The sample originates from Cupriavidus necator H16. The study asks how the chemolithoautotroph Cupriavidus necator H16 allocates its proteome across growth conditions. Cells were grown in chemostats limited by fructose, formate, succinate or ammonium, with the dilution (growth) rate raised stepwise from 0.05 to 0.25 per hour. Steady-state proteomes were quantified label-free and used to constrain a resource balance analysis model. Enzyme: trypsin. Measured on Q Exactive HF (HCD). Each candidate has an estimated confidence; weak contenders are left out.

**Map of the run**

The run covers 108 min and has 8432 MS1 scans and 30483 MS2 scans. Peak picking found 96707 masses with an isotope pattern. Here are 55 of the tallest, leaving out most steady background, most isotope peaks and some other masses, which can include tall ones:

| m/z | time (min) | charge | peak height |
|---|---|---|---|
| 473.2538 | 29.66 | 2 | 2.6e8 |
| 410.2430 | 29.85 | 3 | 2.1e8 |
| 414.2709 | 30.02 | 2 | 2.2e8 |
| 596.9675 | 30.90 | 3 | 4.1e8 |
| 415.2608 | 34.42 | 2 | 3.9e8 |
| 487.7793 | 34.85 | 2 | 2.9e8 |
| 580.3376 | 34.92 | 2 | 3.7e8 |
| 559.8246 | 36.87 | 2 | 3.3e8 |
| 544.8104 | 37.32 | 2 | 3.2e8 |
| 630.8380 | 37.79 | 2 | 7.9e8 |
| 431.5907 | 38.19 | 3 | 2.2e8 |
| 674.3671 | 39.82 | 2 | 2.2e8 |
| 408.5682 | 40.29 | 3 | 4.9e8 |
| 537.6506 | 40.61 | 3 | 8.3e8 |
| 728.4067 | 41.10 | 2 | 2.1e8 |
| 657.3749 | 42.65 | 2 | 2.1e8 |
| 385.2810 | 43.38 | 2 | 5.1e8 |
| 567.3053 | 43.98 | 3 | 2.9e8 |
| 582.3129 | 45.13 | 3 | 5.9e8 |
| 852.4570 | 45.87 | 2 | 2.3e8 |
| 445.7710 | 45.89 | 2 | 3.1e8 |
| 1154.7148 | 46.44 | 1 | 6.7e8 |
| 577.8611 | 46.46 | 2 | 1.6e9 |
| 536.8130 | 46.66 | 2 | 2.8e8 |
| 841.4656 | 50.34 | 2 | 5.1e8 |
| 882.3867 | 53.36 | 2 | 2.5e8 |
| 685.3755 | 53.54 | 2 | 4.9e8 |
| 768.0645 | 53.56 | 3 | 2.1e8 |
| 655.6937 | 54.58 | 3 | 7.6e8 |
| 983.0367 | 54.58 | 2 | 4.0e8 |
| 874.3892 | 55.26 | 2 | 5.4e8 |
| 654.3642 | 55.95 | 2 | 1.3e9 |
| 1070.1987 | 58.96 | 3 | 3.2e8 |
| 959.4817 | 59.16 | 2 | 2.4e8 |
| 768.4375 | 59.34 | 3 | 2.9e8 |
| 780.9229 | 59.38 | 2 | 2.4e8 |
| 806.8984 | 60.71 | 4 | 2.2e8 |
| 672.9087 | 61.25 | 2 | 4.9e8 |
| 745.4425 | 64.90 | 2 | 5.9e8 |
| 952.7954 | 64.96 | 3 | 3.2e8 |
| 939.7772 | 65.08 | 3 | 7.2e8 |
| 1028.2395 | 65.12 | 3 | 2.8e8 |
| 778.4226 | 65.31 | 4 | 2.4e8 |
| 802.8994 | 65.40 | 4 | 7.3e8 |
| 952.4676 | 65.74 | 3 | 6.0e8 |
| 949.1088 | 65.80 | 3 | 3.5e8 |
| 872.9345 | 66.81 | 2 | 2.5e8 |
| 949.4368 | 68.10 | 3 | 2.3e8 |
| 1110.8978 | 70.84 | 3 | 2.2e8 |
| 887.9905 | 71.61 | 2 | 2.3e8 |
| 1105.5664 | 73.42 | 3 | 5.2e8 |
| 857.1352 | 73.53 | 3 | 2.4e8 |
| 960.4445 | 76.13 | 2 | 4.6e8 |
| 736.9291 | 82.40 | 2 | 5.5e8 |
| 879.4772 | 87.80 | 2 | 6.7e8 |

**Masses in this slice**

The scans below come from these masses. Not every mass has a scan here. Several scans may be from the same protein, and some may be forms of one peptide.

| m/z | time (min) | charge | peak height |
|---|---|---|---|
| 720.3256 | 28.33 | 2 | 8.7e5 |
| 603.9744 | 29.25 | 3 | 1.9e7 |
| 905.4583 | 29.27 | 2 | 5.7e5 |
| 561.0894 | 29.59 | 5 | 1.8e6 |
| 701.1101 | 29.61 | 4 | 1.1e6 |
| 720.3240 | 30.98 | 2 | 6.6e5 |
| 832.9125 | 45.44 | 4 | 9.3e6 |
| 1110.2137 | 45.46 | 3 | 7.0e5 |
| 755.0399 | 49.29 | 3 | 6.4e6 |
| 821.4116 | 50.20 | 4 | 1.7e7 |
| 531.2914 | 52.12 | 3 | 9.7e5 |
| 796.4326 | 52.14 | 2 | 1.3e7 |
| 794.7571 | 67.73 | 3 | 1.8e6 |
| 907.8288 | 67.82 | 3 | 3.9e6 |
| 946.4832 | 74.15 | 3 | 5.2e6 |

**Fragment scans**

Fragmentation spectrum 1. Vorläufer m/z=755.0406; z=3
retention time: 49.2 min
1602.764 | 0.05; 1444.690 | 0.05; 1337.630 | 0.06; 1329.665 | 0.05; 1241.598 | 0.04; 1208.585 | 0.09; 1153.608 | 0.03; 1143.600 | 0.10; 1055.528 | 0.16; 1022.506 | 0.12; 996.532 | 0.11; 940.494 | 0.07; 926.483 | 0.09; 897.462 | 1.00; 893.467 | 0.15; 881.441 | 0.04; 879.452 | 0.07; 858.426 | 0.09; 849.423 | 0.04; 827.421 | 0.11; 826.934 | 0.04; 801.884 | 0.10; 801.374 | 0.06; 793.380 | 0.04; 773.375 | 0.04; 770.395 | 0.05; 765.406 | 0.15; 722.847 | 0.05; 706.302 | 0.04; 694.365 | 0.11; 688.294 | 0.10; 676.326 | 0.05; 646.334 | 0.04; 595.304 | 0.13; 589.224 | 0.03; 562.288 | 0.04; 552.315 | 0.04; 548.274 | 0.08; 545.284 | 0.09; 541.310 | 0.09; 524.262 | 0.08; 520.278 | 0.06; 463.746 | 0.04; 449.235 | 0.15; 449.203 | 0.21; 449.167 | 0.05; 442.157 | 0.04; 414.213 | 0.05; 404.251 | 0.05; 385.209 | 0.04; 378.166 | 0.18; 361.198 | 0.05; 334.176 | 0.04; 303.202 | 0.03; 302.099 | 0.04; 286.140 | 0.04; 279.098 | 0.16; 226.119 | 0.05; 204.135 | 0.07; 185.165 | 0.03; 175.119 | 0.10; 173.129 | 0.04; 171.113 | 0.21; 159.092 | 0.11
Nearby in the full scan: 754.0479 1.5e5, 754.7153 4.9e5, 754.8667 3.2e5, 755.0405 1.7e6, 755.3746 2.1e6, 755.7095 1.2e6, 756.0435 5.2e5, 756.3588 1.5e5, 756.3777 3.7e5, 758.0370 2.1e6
Explained peaks: 175.119 [y1]; 361.198 [y2]; 524.262 [y3]; 595.304 [y4]; 694.365 [y5]; 765.406 [y6]; 893.467 [y7]; 1022.506 [y8]; 1208.585 [y9]; 1337.630 [y10]; 545.284 [b5]; 770.395 [b7]; 827.421 [b8]; 414.213 [b8^2]; 926.483 [b9]; 463.746 [b9^2]; 1055.528 [b10]; 1241.598 [b11]; 286.140 [int GVE]; 334.176 [int VAY]; 159.092 [W immonium]
Assignment: GRPYAPQGVEWEQAVAYWR (confident)
From: 3-isopropylmalate dehydratase large subunit (leuC3, Q0K8G8)

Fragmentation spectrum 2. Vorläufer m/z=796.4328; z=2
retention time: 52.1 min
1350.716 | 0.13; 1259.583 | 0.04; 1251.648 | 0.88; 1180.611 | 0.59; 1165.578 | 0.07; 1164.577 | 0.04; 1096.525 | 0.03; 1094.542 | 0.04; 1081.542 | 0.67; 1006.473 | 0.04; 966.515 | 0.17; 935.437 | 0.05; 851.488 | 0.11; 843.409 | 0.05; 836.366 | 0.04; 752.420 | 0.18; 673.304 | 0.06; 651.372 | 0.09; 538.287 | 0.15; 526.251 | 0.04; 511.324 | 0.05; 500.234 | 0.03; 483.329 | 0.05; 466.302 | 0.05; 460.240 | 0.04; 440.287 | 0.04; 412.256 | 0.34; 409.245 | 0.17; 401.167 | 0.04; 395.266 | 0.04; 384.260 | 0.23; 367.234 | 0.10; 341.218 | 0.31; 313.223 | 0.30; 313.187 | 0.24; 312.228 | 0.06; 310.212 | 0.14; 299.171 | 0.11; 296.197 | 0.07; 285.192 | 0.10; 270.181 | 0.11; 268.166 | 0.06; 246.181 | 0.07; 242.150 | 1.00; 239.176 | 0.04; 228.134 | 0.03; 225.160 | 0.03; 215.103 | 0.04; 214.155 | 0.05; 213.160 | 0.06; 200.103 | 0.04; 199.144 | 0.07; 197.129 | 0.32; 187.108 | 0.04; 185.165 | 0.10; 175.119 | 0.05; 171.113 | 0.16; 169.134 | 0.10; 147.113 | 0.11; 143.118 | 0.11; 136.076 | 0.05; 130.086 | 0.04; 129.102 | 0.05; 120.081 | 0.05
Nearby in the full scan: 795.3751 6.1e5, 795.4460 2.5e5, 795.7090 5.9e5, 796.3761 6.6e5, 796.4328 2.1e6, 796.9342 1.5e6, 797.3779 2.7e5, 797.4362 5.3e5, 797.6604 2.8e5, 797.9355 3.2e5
Explained peaks: 147.113 [y1]; 246.181 [y2]; 409.245 [y3]; 538.287 [y4]; 651.372 [y5]; 752.420 [y6]; 851.488 [y7]; 966.515 [y8]; 1081.542 [y9]; 1180.611 [y10]; 1251.648 [y11]; 1350.716 [y12]; 242.150 [b3]; 341.218 [b4]; 412.256 [b5]; 511.324 [b6]; 129.102 [y1-H2O]; 130.086 [y1-NH3]; 214.155 [a3]; 313.223 [a4]; 384.260 [a5]; 483.329 [a6]; 143.118 [int GL-CO]; 171.113 [int GL]; 185.165 [int LV-CO]; 187.108 [int VD-CO]; 213.160 [int LV]; 215.103 [int VD]; 270.181 [int GLV]; 401.167 [int AVDD]; 136.076 [Y immonium]
Assignment: AGLVAVDDVTLEYVK (confident)
From: 3-isopropylmalate dehydratase large subunit (leuC3, Q0K8G8)

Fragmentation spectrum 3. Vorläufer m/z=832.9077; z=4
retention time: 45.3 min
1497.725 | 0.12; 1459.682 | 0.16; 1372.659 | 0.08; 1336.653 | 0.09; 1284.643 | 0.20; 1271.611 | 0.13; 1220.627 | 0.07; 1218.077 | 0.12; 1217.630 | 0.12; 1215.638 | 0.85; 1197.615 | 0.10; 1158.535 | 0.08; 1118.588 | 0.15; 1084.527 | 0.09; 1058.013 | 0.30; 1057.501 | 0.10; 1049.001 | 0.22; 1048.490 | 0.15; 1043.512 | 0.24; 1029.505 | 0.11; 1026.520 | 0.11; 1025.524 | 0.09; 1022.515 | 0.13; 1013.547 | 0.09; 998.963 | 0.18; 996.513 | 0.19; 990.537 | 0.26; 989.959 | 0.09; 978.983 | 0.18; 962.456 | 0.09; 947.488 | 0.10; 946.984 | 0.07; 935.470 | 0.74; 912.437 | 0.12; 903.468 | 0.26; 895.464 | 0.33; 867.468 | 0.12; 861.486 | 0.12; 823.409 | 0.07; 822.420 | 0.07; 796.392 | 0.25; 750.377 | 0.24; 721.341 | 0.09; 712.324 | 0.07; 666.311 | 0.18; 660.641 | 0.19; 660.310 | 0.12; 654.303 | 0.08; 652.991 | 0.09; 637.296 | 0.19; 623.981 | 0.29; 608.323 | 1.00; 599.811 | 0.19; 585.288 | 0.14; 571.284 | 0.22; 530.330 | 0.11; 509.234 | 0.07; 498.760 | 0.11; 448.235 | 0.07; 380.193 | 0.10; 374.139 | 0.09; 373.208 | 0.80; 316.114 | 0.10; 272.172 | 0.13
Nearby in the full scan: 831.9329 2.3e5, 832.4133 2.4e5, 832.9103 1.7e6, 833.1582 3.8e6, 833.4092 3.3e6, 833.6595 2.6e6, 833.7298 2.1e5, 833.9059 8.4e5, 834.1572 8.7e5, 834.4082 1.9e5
Explained peaks: 373.208 [y3]; 585.288 [y5]; 1084.527 [y9]; 1197.615 [y10]; 1284.643 [y11]; 822.420 [y14^2]; 935.470 [y16^2]; 623.981 [y16^3]; 978.983 [y17^2]; 652.991 [y17^3]; 1029.505 [y18^2]; 1058.013 [y19^2]; 1043.512 [y27^3]; 316.114 [b3]; 571.284 [b5]; 796.392 [b7]; 895.464 [b8]; 448.235 [b8^2]; 996.513 [b9]; 498.760 [b9^2]; 1271.611 [b11]; 1372.659 [b12]; 1459.682 [b13]; 903.468 [y16-CH4SO^2]; 946.984 [y17-CH4SO^2]; 1158.535 [y20-NH3^2]; 721.341 [b13-H2O^2]; 1057.501 [b19-H2O^2]; 867.468 [a8]; 374.139 [int PEM[+15.9949]]; 947.488 [y17-CH4SO^2 iso1]
Assignment: AEDVRPQVTW[+31.9898]GTSPEM[+15.9949]VISIEDRVPDPEK (fairly confident)
From: 3-isopropylmalate dehydratase large subunit (leuC3, Q0K8G8)

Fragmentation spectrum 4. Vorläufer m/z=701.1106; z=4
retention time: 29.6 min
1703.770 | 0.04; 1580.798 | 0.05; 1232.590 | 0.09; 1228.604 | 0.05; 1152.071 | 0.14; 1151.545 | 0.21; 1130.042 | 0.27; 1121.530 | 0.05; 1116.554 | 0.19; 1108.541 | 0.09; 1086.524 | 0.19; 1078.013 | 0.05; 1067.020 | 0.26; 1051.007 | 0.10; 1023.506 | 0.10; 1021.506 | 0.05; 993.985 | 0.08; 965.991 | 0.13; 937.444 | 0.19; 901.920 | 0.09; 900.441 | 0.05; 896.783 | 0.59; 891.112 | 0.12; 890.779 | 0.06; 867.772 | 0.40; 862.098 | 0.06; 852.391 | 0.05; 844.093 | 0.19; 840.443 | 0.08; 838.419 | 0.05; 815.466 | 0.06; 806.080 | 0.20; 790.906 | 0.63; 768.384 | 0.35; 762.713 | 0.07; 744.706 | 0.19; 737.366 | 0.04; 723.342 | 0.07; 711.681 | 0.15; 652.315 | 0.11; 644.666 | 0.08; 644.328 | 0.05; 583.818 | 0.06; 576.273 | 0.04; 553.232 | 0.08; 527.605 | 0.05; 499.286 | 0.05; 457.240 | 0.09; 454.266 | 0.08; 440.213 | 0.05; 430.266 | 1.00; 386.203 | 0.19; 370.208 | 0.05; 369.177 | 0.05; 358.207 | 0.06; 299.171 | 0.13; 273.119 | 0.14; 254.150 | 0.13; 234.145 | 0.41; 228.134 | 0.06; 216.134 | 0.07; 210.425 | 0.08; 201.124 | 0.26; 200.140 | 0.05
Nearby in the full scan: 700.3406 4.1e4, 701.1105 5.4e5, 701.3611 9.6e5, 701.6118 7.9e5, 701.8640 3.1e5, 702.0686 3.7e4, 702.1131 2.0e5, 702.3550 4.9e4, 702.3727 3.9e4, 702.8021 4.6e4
Explained peaks: 234.145 [y2]; 430.266 [y4]; 583.818 [y11^2]; 1580.798 [y15]; 790.906 [y15^2]; 527.605 [y15^3]; 840.443 [y16^2]; 965.991 [y18^2]; 644.328 [y18^3]; 1023.506 [y19^2]; 1067.020 [y20^2]; 711.681 [y20^3]; 1116.554 [y21^2]; 744.706 [y21^3]; 1152.071 [y22^2]; 768.384 [y22^3]; 806.080 [y23^3]; 844.093 [y24^3]; 867.772 [y25^3]; 896.783 [y26^3]; 201.124 [b2]; 386.203 [b4]; 499.286 [b5]; 216.134 [y2-H2O]; 254.150 [b3-H2O]; 369.177 [b4-NH3]; 358.207 [a4]; 200.140 [int NL-CO]; 228.134 [int NL]; 273.119 [int SAN]; 299.171 [int ANL]; 370.208 [int ANLA]; 644.666 [y18^3 iso1]
Assignment: ISANLAVSDHNVPTTDRSHGIADPVSK (confident)
From: 3-isopropylmalate dehydratase large subunit (leuC3, Q0K8G8)

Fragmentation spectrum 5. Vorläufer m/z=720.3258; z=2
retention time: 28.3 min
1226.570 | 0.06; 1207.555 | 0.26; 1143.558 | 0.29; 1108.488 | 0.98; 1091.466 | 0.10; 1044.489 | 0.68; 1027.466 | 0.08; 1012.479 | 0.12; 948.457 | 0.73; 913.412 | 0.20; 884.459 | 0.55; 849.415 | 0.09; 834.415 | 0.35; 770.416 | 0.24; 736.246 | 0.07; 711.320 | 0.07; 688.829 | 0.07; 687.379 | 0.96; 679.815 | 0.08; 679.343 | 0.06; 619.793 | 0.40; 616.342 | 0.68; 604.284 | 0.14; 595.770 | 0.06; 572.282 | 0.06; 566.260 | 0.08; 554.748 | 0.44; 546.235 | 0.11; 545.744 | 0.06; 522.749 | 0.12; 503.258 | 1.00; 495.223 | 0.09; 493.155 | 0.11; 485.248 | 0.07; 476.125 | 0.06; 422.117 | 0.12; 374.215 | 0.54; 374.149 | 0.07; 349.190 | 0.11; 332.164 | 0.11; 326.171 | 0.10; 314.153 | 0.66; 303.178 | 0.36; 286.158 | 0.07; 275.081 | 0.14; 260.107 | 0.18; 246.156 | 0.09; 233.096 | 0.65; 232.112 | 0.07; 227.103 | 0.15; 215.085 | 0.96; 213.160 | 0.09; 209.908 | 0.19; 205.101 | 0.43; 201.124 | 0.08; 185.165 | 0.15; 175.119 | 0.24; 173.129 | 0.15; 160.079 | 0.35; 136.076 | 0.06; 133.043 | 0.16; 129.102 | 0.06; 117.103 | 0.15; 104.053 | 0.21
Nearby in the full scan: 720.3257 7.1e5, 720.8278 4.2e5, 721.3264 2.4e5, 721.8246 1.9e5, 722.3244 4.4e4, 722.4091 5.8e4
Explained peaks: 175.119 [y1]; 246.156 [y2]; 303.178 [y3]; 374.215 [y4]; 503.258 [y5]; 616.342 [y6]; 687.379 [y7]; 834.415 [y8]; 948.457 [y9]; 1108.488 [y10]; 554.748 [y10^2]; 1207.555 [y11]; 604.284 [y11^2]; 233.096 [b2]; 332.164 [b3]; 485.248 [y5-H2O]; 770.416 [y8-CH4SO]; 884.459 [y9-CH4SO]; 1044.489 [y10-CH4SO]; 1091.466 [y10-NH3]; 522.749 [y10-CH4SO^2]; 545.744 [y10-H2O^2]; 546.235 [y10-NH3^2]; 1143.558 [y11-CH4SO]; 572.282 [y11-CH4SO^2]; 595.770 [y11-NH3^2]; 215.085 [b2-H2O]; 314.153 [b3-H2O]; 736.246 [b6-NH3]; 205.101 [a2]; 711.320 [precursor-H2O^2]; 173.129 [int TV-CO]; 201.124 [int TV]; 232.112 [int VC[+57.0215]-CO]; 260.107 [int VC[+57.0215]]; 275.081 [int C[+57.0215]N]; 374.149 [int VC[+57.0215]N]; 422.117 [int C[+57.0215]NM[+15.9949]]; 493.155 [int C[+57.0215]NM[+15.9949]A]; 104.053 [M immonium]; 133.043 [C(cam) immonium]
Assignment: MTVC[+57.0215]NM[+15.9949]AIEAGAR (confident)
From: 3-isopropylmalate dehydratase large subunit (leuC3, Q0K8G8)

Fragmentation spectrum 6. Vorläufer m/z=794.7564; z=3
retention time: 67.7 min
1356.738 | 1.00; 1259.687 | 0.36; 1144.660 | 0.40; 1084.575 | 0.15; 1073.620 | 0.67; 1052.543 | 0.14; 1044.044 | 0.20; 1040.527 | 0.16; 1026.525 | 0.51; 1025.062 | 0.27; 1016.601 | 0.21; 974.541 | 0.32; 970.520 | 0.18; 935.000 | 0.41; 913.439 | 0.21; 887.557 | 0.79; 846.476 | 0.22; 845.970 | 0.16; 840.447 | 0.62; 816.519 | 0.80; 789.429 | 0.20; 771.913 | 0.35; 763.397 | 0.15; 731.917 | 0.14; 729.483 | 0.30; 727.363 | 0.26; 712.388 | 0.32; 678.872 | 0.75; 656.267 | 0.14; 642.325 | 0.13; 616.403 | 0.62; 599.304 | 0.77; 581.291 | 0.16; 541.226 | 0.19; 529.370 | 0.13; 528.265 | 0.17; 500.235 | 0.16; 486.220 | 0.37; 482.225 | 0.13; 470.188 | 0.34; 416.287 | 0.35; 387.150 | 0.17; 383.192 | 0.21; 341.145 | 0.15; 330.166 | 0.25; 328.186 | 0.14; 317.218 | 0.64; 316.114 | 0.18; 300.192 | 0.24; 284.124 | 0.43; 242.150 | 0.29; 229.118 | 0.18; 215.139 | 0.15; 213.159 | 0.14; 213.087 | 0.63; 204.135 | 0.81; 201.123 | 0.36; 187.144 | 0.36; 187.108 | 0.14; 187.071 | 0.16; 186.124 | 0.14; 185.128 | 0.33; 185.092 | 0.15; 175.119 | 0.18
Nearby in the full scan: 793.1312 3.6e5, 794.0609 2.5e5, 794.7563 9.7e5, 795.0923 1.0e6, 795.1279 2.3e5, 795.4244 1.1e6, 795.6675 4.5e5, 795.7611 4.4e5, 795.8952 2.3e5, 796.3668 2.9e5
Explained peaks: 204.135 [y2]; 317.218 [y3]; 416.287 [y4]; 529.370 [y5]; 616.403 [y6]; 729.483 [y7]; 816.519 [y8]; 887.557 [y9]; 1016.601 [y10]; 1073.620 [y11]; 1144.660 [y12]; 1259.687 [y13]; 1356.738 [y14]; 678.872 [y14^2]; 771.913 [y15^2]; 185.128 [b2]; 500.235 [b5]; 599.304 [b6]; 712.388 [b7]; 840.447 [b8]; 1026.525 [b9]; 186.124 [y2-H2O]; 187.108 [y2-NH3]; 300.192 [y3-NH3]; 763.397 [y15-NH3^2]; 482.225 [b5-H2O]; 581.291 [b6-H2O]; 185.092 [int PD-CO]; 187.071 [int DA]; 201.123 [int SL]; 213.087 [int PD]; 213.159 [int VL]; 242.150 [int LQ]; 284.124 [int PDA]; 316.114 [int AED]; 328.186 [int DVL]; 341.145 [int PDAG]; 387.150 [int AAED]; 470.188 [int PDAGE]; 541.226 [int PDAGEA]
Assignment: IAAEDVLQWPDAGEASLSLVIGK (confident)
From: Uncharacterized protein (E6A55_32975, A0AAF1D5D2)

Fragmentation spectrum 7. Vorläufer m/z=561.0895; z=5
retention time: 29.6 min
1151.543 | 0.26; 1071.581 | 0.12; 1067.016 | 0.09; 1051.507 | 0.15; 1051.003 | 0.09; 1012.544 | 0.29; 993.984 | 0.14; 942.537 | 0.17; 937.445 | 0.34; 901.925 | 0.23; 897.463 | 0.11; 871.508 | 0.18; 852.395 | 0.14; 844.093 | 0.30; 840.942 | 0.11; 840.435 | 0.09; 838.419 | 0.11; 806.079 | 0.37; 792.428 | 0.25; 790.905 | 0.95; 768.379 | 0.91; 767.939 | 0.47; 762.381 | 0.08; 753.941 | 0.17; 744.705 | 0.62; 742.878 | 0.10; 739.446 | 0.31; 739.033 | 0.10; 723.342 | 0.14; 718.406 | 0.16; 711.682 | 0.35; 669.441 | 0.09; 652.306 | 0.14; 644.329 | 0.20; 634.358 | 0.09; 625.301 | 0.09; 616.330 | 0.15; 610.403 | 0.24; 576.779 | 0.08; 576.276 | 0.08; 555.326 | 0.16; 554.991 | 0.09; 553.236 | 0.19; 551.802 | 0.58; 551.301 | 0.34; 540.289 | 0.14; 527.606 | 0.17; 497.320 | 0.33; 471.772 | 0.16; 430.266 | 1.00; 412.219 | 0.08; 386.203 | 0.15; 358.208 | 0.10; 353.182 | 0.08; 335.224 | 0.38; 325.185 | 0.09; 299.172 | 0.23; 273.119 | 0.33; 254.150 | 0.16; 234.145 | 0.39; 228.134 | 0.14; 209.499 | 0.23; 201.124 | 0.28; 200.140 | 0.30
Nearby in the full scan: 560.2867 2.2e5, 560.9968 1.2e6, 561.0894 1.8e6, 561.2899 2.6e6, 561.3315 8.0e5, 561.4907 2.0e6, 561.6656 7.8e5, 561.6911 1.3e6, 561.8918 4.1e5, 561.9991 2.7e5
Same neutral mass as scan 4, at another charge and at about the same time. The peaks in common include that scan's y16^2, y18^3, y20^2, y20^3, y21^3, y22^3, y23^3 and y24^3.
Explained peaks: 234.145 [y2]; 430.266 [y4]; 616.330 [y6]; 790.905 [y15^2]; 527.606 [y15^3]; 840.435 [y16^2]; 897.463 [y17^2]; 644.329 [y18^3]; 1067.016 [y20^2]; 711.682 [y20^3]; 744.705 [y21^3]; 768.379 [y22^3]; 806.079 [y23^3]; 844.093 [y24^3]; 201.124 [b2]; 386.203 [b4]; 254.150 [b3-H2O]; 358.208 [a4]; 200.140 [int NL-CO]; 228.134 [int NL]; 273.119 [int SAN]; 299.172 [int ANL]; 412.219 [int NVPT]; 840.942 [y16^2 iso1]
Assignment: ISANLAVSDHNVPTTDRSHGIADPVSK (confident)
From: 3-isopropylmalate dehydratase large subunit (leuC3, Q0K8G8)
Likely interfering peptide: RLGAVIEASDVRPAVK [z=3] - 497.320 [b5]; 610.403 [b6]; 669.441 [y6]; 739.446 [b7]; 942.537 [y9]; 1012.544 [b10]; 1071.581 [y10]

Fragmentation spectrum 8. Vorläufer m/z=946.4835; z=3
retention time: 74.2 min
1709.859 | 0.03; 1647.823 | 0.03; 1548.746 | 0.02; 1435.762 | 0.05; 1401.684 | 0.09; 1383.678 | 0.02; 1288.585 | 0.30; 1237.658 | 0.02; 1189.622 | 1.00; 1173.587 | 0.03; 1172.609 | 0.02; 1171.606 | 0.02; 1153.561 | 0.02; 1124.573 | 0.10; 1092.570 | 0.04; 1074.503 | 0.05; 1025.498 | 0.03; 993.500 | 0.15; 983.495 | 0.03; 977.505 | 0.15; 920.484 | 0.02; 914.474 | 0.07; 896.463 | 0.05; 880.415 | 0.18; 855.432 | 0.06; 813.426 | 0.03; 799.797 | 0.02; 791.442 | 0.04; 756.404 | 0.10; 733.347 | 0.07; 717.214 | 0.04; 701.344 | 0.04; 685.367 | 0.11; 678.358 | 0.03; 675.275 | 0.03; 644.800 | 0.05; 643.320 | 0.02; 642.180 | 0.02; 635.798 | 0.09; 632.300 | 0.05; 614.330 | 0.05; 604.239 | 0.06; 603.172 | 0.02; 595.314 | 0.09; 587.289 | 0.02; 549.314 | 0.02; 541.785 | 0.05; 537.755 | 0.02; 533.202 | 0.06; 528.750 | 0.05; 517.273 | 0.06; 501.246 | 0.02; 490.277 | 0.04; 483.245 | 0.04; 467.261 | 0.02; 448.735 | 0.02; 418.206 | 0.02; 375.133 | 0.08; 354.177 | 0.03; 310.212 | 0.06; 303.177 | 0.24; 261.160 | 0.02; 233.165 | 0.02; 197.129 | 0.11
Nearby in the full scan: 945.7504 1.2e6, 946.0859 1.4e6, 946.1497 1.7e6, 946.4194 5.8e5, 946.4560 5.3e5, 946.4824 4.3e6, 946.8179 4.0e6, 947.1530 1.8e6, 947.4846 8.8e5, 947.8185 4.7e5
Explained peaks: 303.177 [y2]; 418.206 [y3]; 517.273 [y4]; 632.300 [y5]; 733.347 [y6]; 880.415 [y7]; 993.500 [y8]; 1092.570 [y9]; 1189.622 [y10]; 595.314 [y10^2]; 1435.762 [y12]; 467.261 [b4]; 614.330 [b5]; 685.367 [b6]; 756.404 [b7]; 813.426 [b8]; 914.474 [b9]; 1074.503 [b10]; 1401.684 [b13]; 1548.746 [b14]; 1647.823 [b15]; 1171.606 [y10-H2O]; 896.463 [b9-H2O]; 1383.678 [b13-H2O]; 197.129 [int VP]; 233.165 [int LF-CO]; 261.160 [int LF]; 310.212 [int PVL]; 354.177 [int PQQ]; 375.133 [int C[+57.0215]VD]; 501.246 [int PQQF]; 643.320 [int PQQFAA]; 1172.609 [y10-H2O iso1]
Assignment: LPQQFAAGTC[+57.0215]VDLFVPVLFTDVDQR via the M+1 peak (confident)
From: Uncharacterized protein (E6A55_32975, A0AAF1D5D2)

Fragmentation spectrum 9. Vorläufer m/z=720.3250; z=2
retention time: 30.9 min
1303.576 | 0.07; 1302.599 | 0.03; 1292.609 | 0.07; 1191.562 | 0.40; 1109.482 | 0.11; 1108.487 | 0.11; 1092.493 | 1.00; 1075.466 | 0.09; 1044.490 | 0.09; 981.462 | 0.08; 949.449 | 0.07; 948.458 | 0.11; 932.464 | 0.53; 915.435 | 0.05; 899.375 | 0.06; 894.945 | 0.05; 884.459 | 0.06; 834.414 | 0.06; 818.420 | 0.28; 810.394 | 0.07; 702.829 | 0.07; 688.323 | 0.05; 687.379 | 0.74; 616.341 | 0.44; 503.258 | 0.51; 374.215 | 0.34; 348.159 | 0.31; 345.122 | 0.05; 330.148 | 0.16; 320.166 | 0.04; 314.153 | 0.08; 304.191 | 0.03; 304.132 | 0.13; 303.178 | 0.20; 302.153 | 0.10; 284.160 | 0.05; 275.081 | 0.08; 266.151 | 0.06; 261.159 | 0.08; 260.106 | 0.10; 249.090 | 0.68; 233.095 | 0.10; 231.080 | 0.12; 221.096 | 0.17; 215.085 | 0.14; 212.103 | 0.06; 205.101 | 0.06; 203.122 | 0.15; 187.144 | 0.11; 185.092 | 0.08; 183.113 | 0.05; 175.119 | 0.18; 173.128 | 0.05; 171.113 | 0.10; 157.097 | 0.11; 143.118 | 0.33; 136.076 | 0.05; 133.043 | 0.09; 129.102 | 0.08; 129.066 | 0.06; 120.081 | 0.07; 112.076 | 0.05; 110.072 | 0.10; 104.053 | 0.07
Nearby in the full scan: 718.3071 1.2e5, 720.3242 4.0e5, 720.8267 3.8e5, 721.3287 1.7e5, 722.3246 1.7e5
The same precursor as scan 5, but 3 min later. A modification may sit on another residue here, which would move the fragments between the two sites. Shared peaks include that scan's y1, y3, y4, y5, y6 and y7.
Explained peaks: 175.119 [y1]; 303.178 [y3]; 374.215 [y4]; 503.258 [y5]; 616.341 [y6]; 687.379 [y7]; 818.420 [y8]; 932.464 [y9]; 1092.493 [y10]; 1191.562 [y11]; 1292.609 [y12]; 249.090 [b2]; 348.159 [b3]; 915.435 [y9-NH3]; 1075.466 [y10-NH3]; 185.092 [b2-CH4SO]; 231.080 [b2-H2O]; 284.160 [b3-CH4SO]; 330.148 [b3-H2O]; 221.096 [a2]; 320.166 [a3]; 688.323 [precursor-CH4SO^2]; 129.066 [int AG]; 260.106 [int VC[+57.0215]]; 275.081 [int C[+57.0215]N]; 104.053 [M immonium]; 133.043 [C(cam) immonium]
Assignment: M[+15.9949]TVC[+57.0215]NMAIEAGAR (confident)
From: 3-isopropylmalate dehydratase large subunit (leuC3, Q0K8G8)

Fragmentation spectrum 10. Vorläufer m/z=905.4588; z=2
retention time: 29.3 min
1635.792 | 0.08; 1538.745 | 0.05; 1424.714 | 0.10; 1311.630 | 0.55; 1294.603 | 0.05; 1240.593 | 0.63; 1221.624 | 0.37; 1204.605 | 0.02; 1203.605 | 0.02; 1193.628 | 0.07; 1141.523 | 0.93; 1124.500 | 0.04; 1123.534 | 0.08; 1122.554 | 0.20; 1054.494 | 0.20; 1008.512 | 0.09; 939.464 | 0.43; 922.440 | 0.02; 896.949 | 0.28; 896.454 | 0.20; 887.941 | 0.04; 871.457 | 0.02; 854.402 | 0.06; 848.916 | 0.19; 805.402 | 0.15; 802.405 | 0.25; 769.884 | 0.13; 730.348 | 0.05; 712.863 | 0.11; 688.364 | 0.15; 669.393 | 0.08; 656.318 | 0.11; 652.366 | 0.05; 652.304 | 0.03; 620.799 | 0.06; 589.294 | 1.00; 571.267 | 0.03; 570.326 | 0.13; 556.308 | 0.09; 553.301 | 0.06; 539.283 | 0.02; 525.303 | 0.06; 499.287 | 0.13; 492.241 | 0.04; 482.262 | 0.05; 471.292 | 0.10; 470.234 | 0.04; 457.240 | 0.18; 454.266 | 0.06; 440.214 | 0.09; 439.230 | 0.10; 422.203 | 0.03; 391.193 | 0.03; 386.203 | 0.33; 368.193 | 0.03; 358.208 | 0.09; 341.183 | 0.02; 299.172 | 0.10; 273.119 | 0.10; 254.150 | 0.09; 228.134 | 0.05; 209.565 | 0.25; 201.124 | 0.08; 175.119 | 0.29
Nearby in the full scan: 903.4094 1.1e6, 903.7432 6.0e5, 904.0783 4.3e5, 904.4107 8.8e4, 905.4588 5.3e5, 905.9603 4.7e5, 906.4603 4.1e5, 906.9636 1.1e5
Relative to scan 7, the neutral mass is about 991.51 Da lighter. Recurring here: that scan's b2 and b4. Moved by the same mass, divided by the ion's charge: scan 7's y20^2 to 571.267 (y10^2 here).
Explained peaks: 175.119 [y1]; 391.193 [y3]; 492.241 [y4]; 589.294 [y5]; 688.364 [y6]; 802.405 [y7]; 939.464 [y8]; 470.234 [y8^2]; 1054.494 [y9]; 1141.523 [y10]; 571.267 [y10^2]; 1240.593 [y11]; 620.799 [y11^2]; 1311.630 [y12]; 656.318 [y12^2]; 1424.714 [y13]; 712.863 [y13^2]; 1538.745 [y14]; 769.884 [y14^2]; 805.402 [y15^2]; 848.916 [y16^2]; 201.124 [b2]; 386.203 [b4]; 499.287 [b5]; 570.326 [b6]; 669.393 [b7]; 871.457 [b9]; 1008.512 [b10]; 1122.554 [b11]; 1221.624 [b12]; 1635.792 [b16]; 273.119 [y2-NH3]; 922.440 [y8-NH3]; 1124.500 [y10-NH3]; 1294.603 [y12-NH3]; 254.150 [b3-H2O]; 368.193 [b4-H2O]; 482.262 [b5-NH3]; 553.301 [b6-NH3]; 652.366 [b7-NH3]; 1203.605 [b12-H2O]; 1204.605 [b12-NH3]; 358.208 [a4]; 471.292 [a5]; 1193.628 [a12]; 896.454 [precursor-H2O^2]; 896.949 [precursor-NH3^2]; 228.134 [int NL]; 299.172 [int ANL]
Assignment: ISANLAVSDHNVPTTDR (confident)
From: 3-isopropylmalate dehydratase large subunit (leuC3, Q0K8G8)

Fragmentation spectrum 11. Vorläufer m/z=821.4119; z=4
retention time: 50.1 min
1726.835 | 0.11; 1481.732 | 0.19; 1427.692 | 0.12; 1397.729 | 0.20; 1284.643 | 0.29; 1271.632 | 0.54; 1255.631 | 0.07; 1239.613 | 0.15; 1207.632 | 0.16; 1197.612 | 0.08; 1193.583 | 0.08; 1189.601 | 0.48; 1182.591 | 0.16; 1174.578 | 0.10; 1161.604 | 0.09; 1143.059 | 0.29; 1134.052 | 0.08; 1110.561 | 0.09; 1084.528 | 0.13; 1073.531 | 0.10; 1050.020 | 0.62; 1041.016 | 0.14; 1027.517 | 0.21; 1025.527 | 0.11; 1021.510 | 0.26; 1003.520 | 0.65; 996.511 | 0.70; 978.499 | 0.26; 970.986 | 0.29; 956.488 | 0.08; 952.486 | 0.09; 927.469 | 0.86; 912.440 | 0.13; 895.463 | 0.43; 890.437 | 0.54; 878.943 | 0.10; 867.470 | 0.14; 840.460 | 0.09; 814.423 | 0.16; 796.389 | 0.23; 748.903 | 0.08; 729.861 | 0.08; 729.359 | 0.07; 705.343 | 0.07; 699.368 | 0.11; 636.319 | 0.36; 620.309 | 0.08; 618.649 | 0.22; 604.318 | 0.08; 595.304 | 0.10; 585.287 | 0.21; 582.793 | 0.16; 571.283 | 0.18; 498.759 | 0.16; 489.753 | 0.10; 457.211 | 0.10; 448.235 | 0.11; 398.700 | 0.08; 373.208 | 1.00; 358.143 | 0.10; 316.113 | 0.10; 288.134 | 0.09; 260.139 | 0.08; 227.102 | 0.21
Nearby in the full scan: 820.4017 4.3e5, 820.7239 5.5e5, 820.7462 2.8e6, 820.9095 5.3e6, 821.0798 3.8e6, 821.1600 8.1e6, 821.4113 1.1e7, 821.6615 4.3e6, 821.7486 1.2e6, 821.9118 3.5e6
Explained peaks: 373.208 [y3]; 585.287 [y5]; 840.460 [y7]; 1084.528 [y9]; 1197.612 [y10]; 1284.643 [y11]; 1397.729 [y12]; 699.368 [y12^2]; 748.903 [y13^2]; 814.423 [y14^2]; 878.943 [y15^2]; 927.469 [y16^2]; 618.649 [y16^3]; 970.986 [y17^2]; 1021.510 [y18^2]; 1050.020 [y19^2]; 1143.059 [y20^2]; 1193.583 [y21^2]; 1027.517 [y27^3]; 316.113 [b3]; 571.283 [b5]; 796.389 [b7]; 398.700 [b7^2]; 895.463 [b8]; 448.235 [b8^2]; 996.511 [b9]; 498.759 [b9^2]; 1182.591 [b10]; 1239.613 [b11]; 620.309 [b11^2]; 1427.692 [b13]; 1041.016 [y19-H2O^2]; 1134.052 [y20-H2O^2]; 978.499 [b9-H2O]; 489.753 [b9-H2O^2]; 582.793 [b10-H2O^2]; 705.343 [b13-H2O^2]; 867.470 [a8]; 227.102 [int PE]; 260.139 [int TW-CO]; 288.134 [int TW]; 358.143 [int PEM]; 457.211 [int PEMV]
Assignment: AEDVRPQVTWGTSPEMVISIEDRVPDPEK via the M+2 peak (confident)
From: 3-isopropylmalate dehydratase large subunit (leuC3, Q0K8G8)

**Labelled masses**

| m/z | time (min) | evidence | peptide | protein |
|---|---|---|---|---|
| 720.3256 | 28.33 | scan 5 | MTVC[+57.0215]NM[+15.9949]AIEAGAR | leuC3 |
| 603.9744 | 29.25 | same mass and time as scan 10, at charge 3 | ISANLAVSDHNVPTTDR | leuC3 |
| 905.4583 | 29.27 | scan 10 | ISANLAVSDHNVPTTDR | leuC3 |
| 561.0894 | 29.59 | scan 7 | ISANLAVSDHNVPTTDRSHGIADPVSK | leuC3 |
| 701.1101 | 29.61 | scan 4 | ISANLAVSDHNVPTTDRSHGIADPVSK | leuC3 |
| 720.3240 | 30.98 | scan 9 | M[+15.9949]TVC[+57.0215]NMAIEAGAR | leuC3 |
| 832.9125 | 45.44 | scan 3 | AEDVRPQVTW[+31.9898]GTSPEM[+15.9949]VISIEDRVPDPEK | leuC3 |
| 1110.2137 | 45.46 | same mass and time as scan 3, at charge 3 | AEDVRPQVTW[+31.9898]GTSPEM[+15.9949]VISIEDRVPDPEK | leuC3 |
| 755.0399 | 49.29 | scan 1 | GRPYAPQGVEWEQAVAYWR | leuC3 |
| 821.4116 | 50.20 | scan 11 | AEDVRPQVTWGTSPEMVISIEDRVPDPEK via the M+2 peak | leuC3 |
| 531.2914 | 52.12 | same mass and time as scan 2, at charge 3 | AGLVAVDDVTLEYVK | leuC3 |
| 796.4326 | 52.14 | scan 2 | AGLVAVDDVTLEYVK | leuC3 |
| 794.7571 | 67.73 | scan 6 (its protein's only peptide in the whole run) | IAAEDVLQWPDAGEASLSLVIGK | Uncharacterized protein (A0AAF1D5D2) (rests on one peptide) |
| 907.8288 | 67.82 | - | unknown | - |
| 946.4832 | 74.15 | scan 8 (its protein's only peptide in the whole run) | LPQQFAAGTC[+57.0215]VDLFVPVLFTDVDQR via the M+1 peak | Uncharacterized protein (A0AAF1D5D2) (rests on one peptide) |

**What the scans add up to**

- Scans 1, 2, 3, 4, 5, 7, 9, 10 and 11: 6 peptides of 3-isopropylmalate dehydratase large subunit (leuC3, Q0K8G8). These scans cover residues 54-80, 217-263 and 281-309 of its 469 residues.
- Scans 6 and 8: 2 peptides of Uncharacterized protein (E6A55_32975, A0AAF1D5D2). These scans cover residues 11-33 and 351-375 of its 379 residues.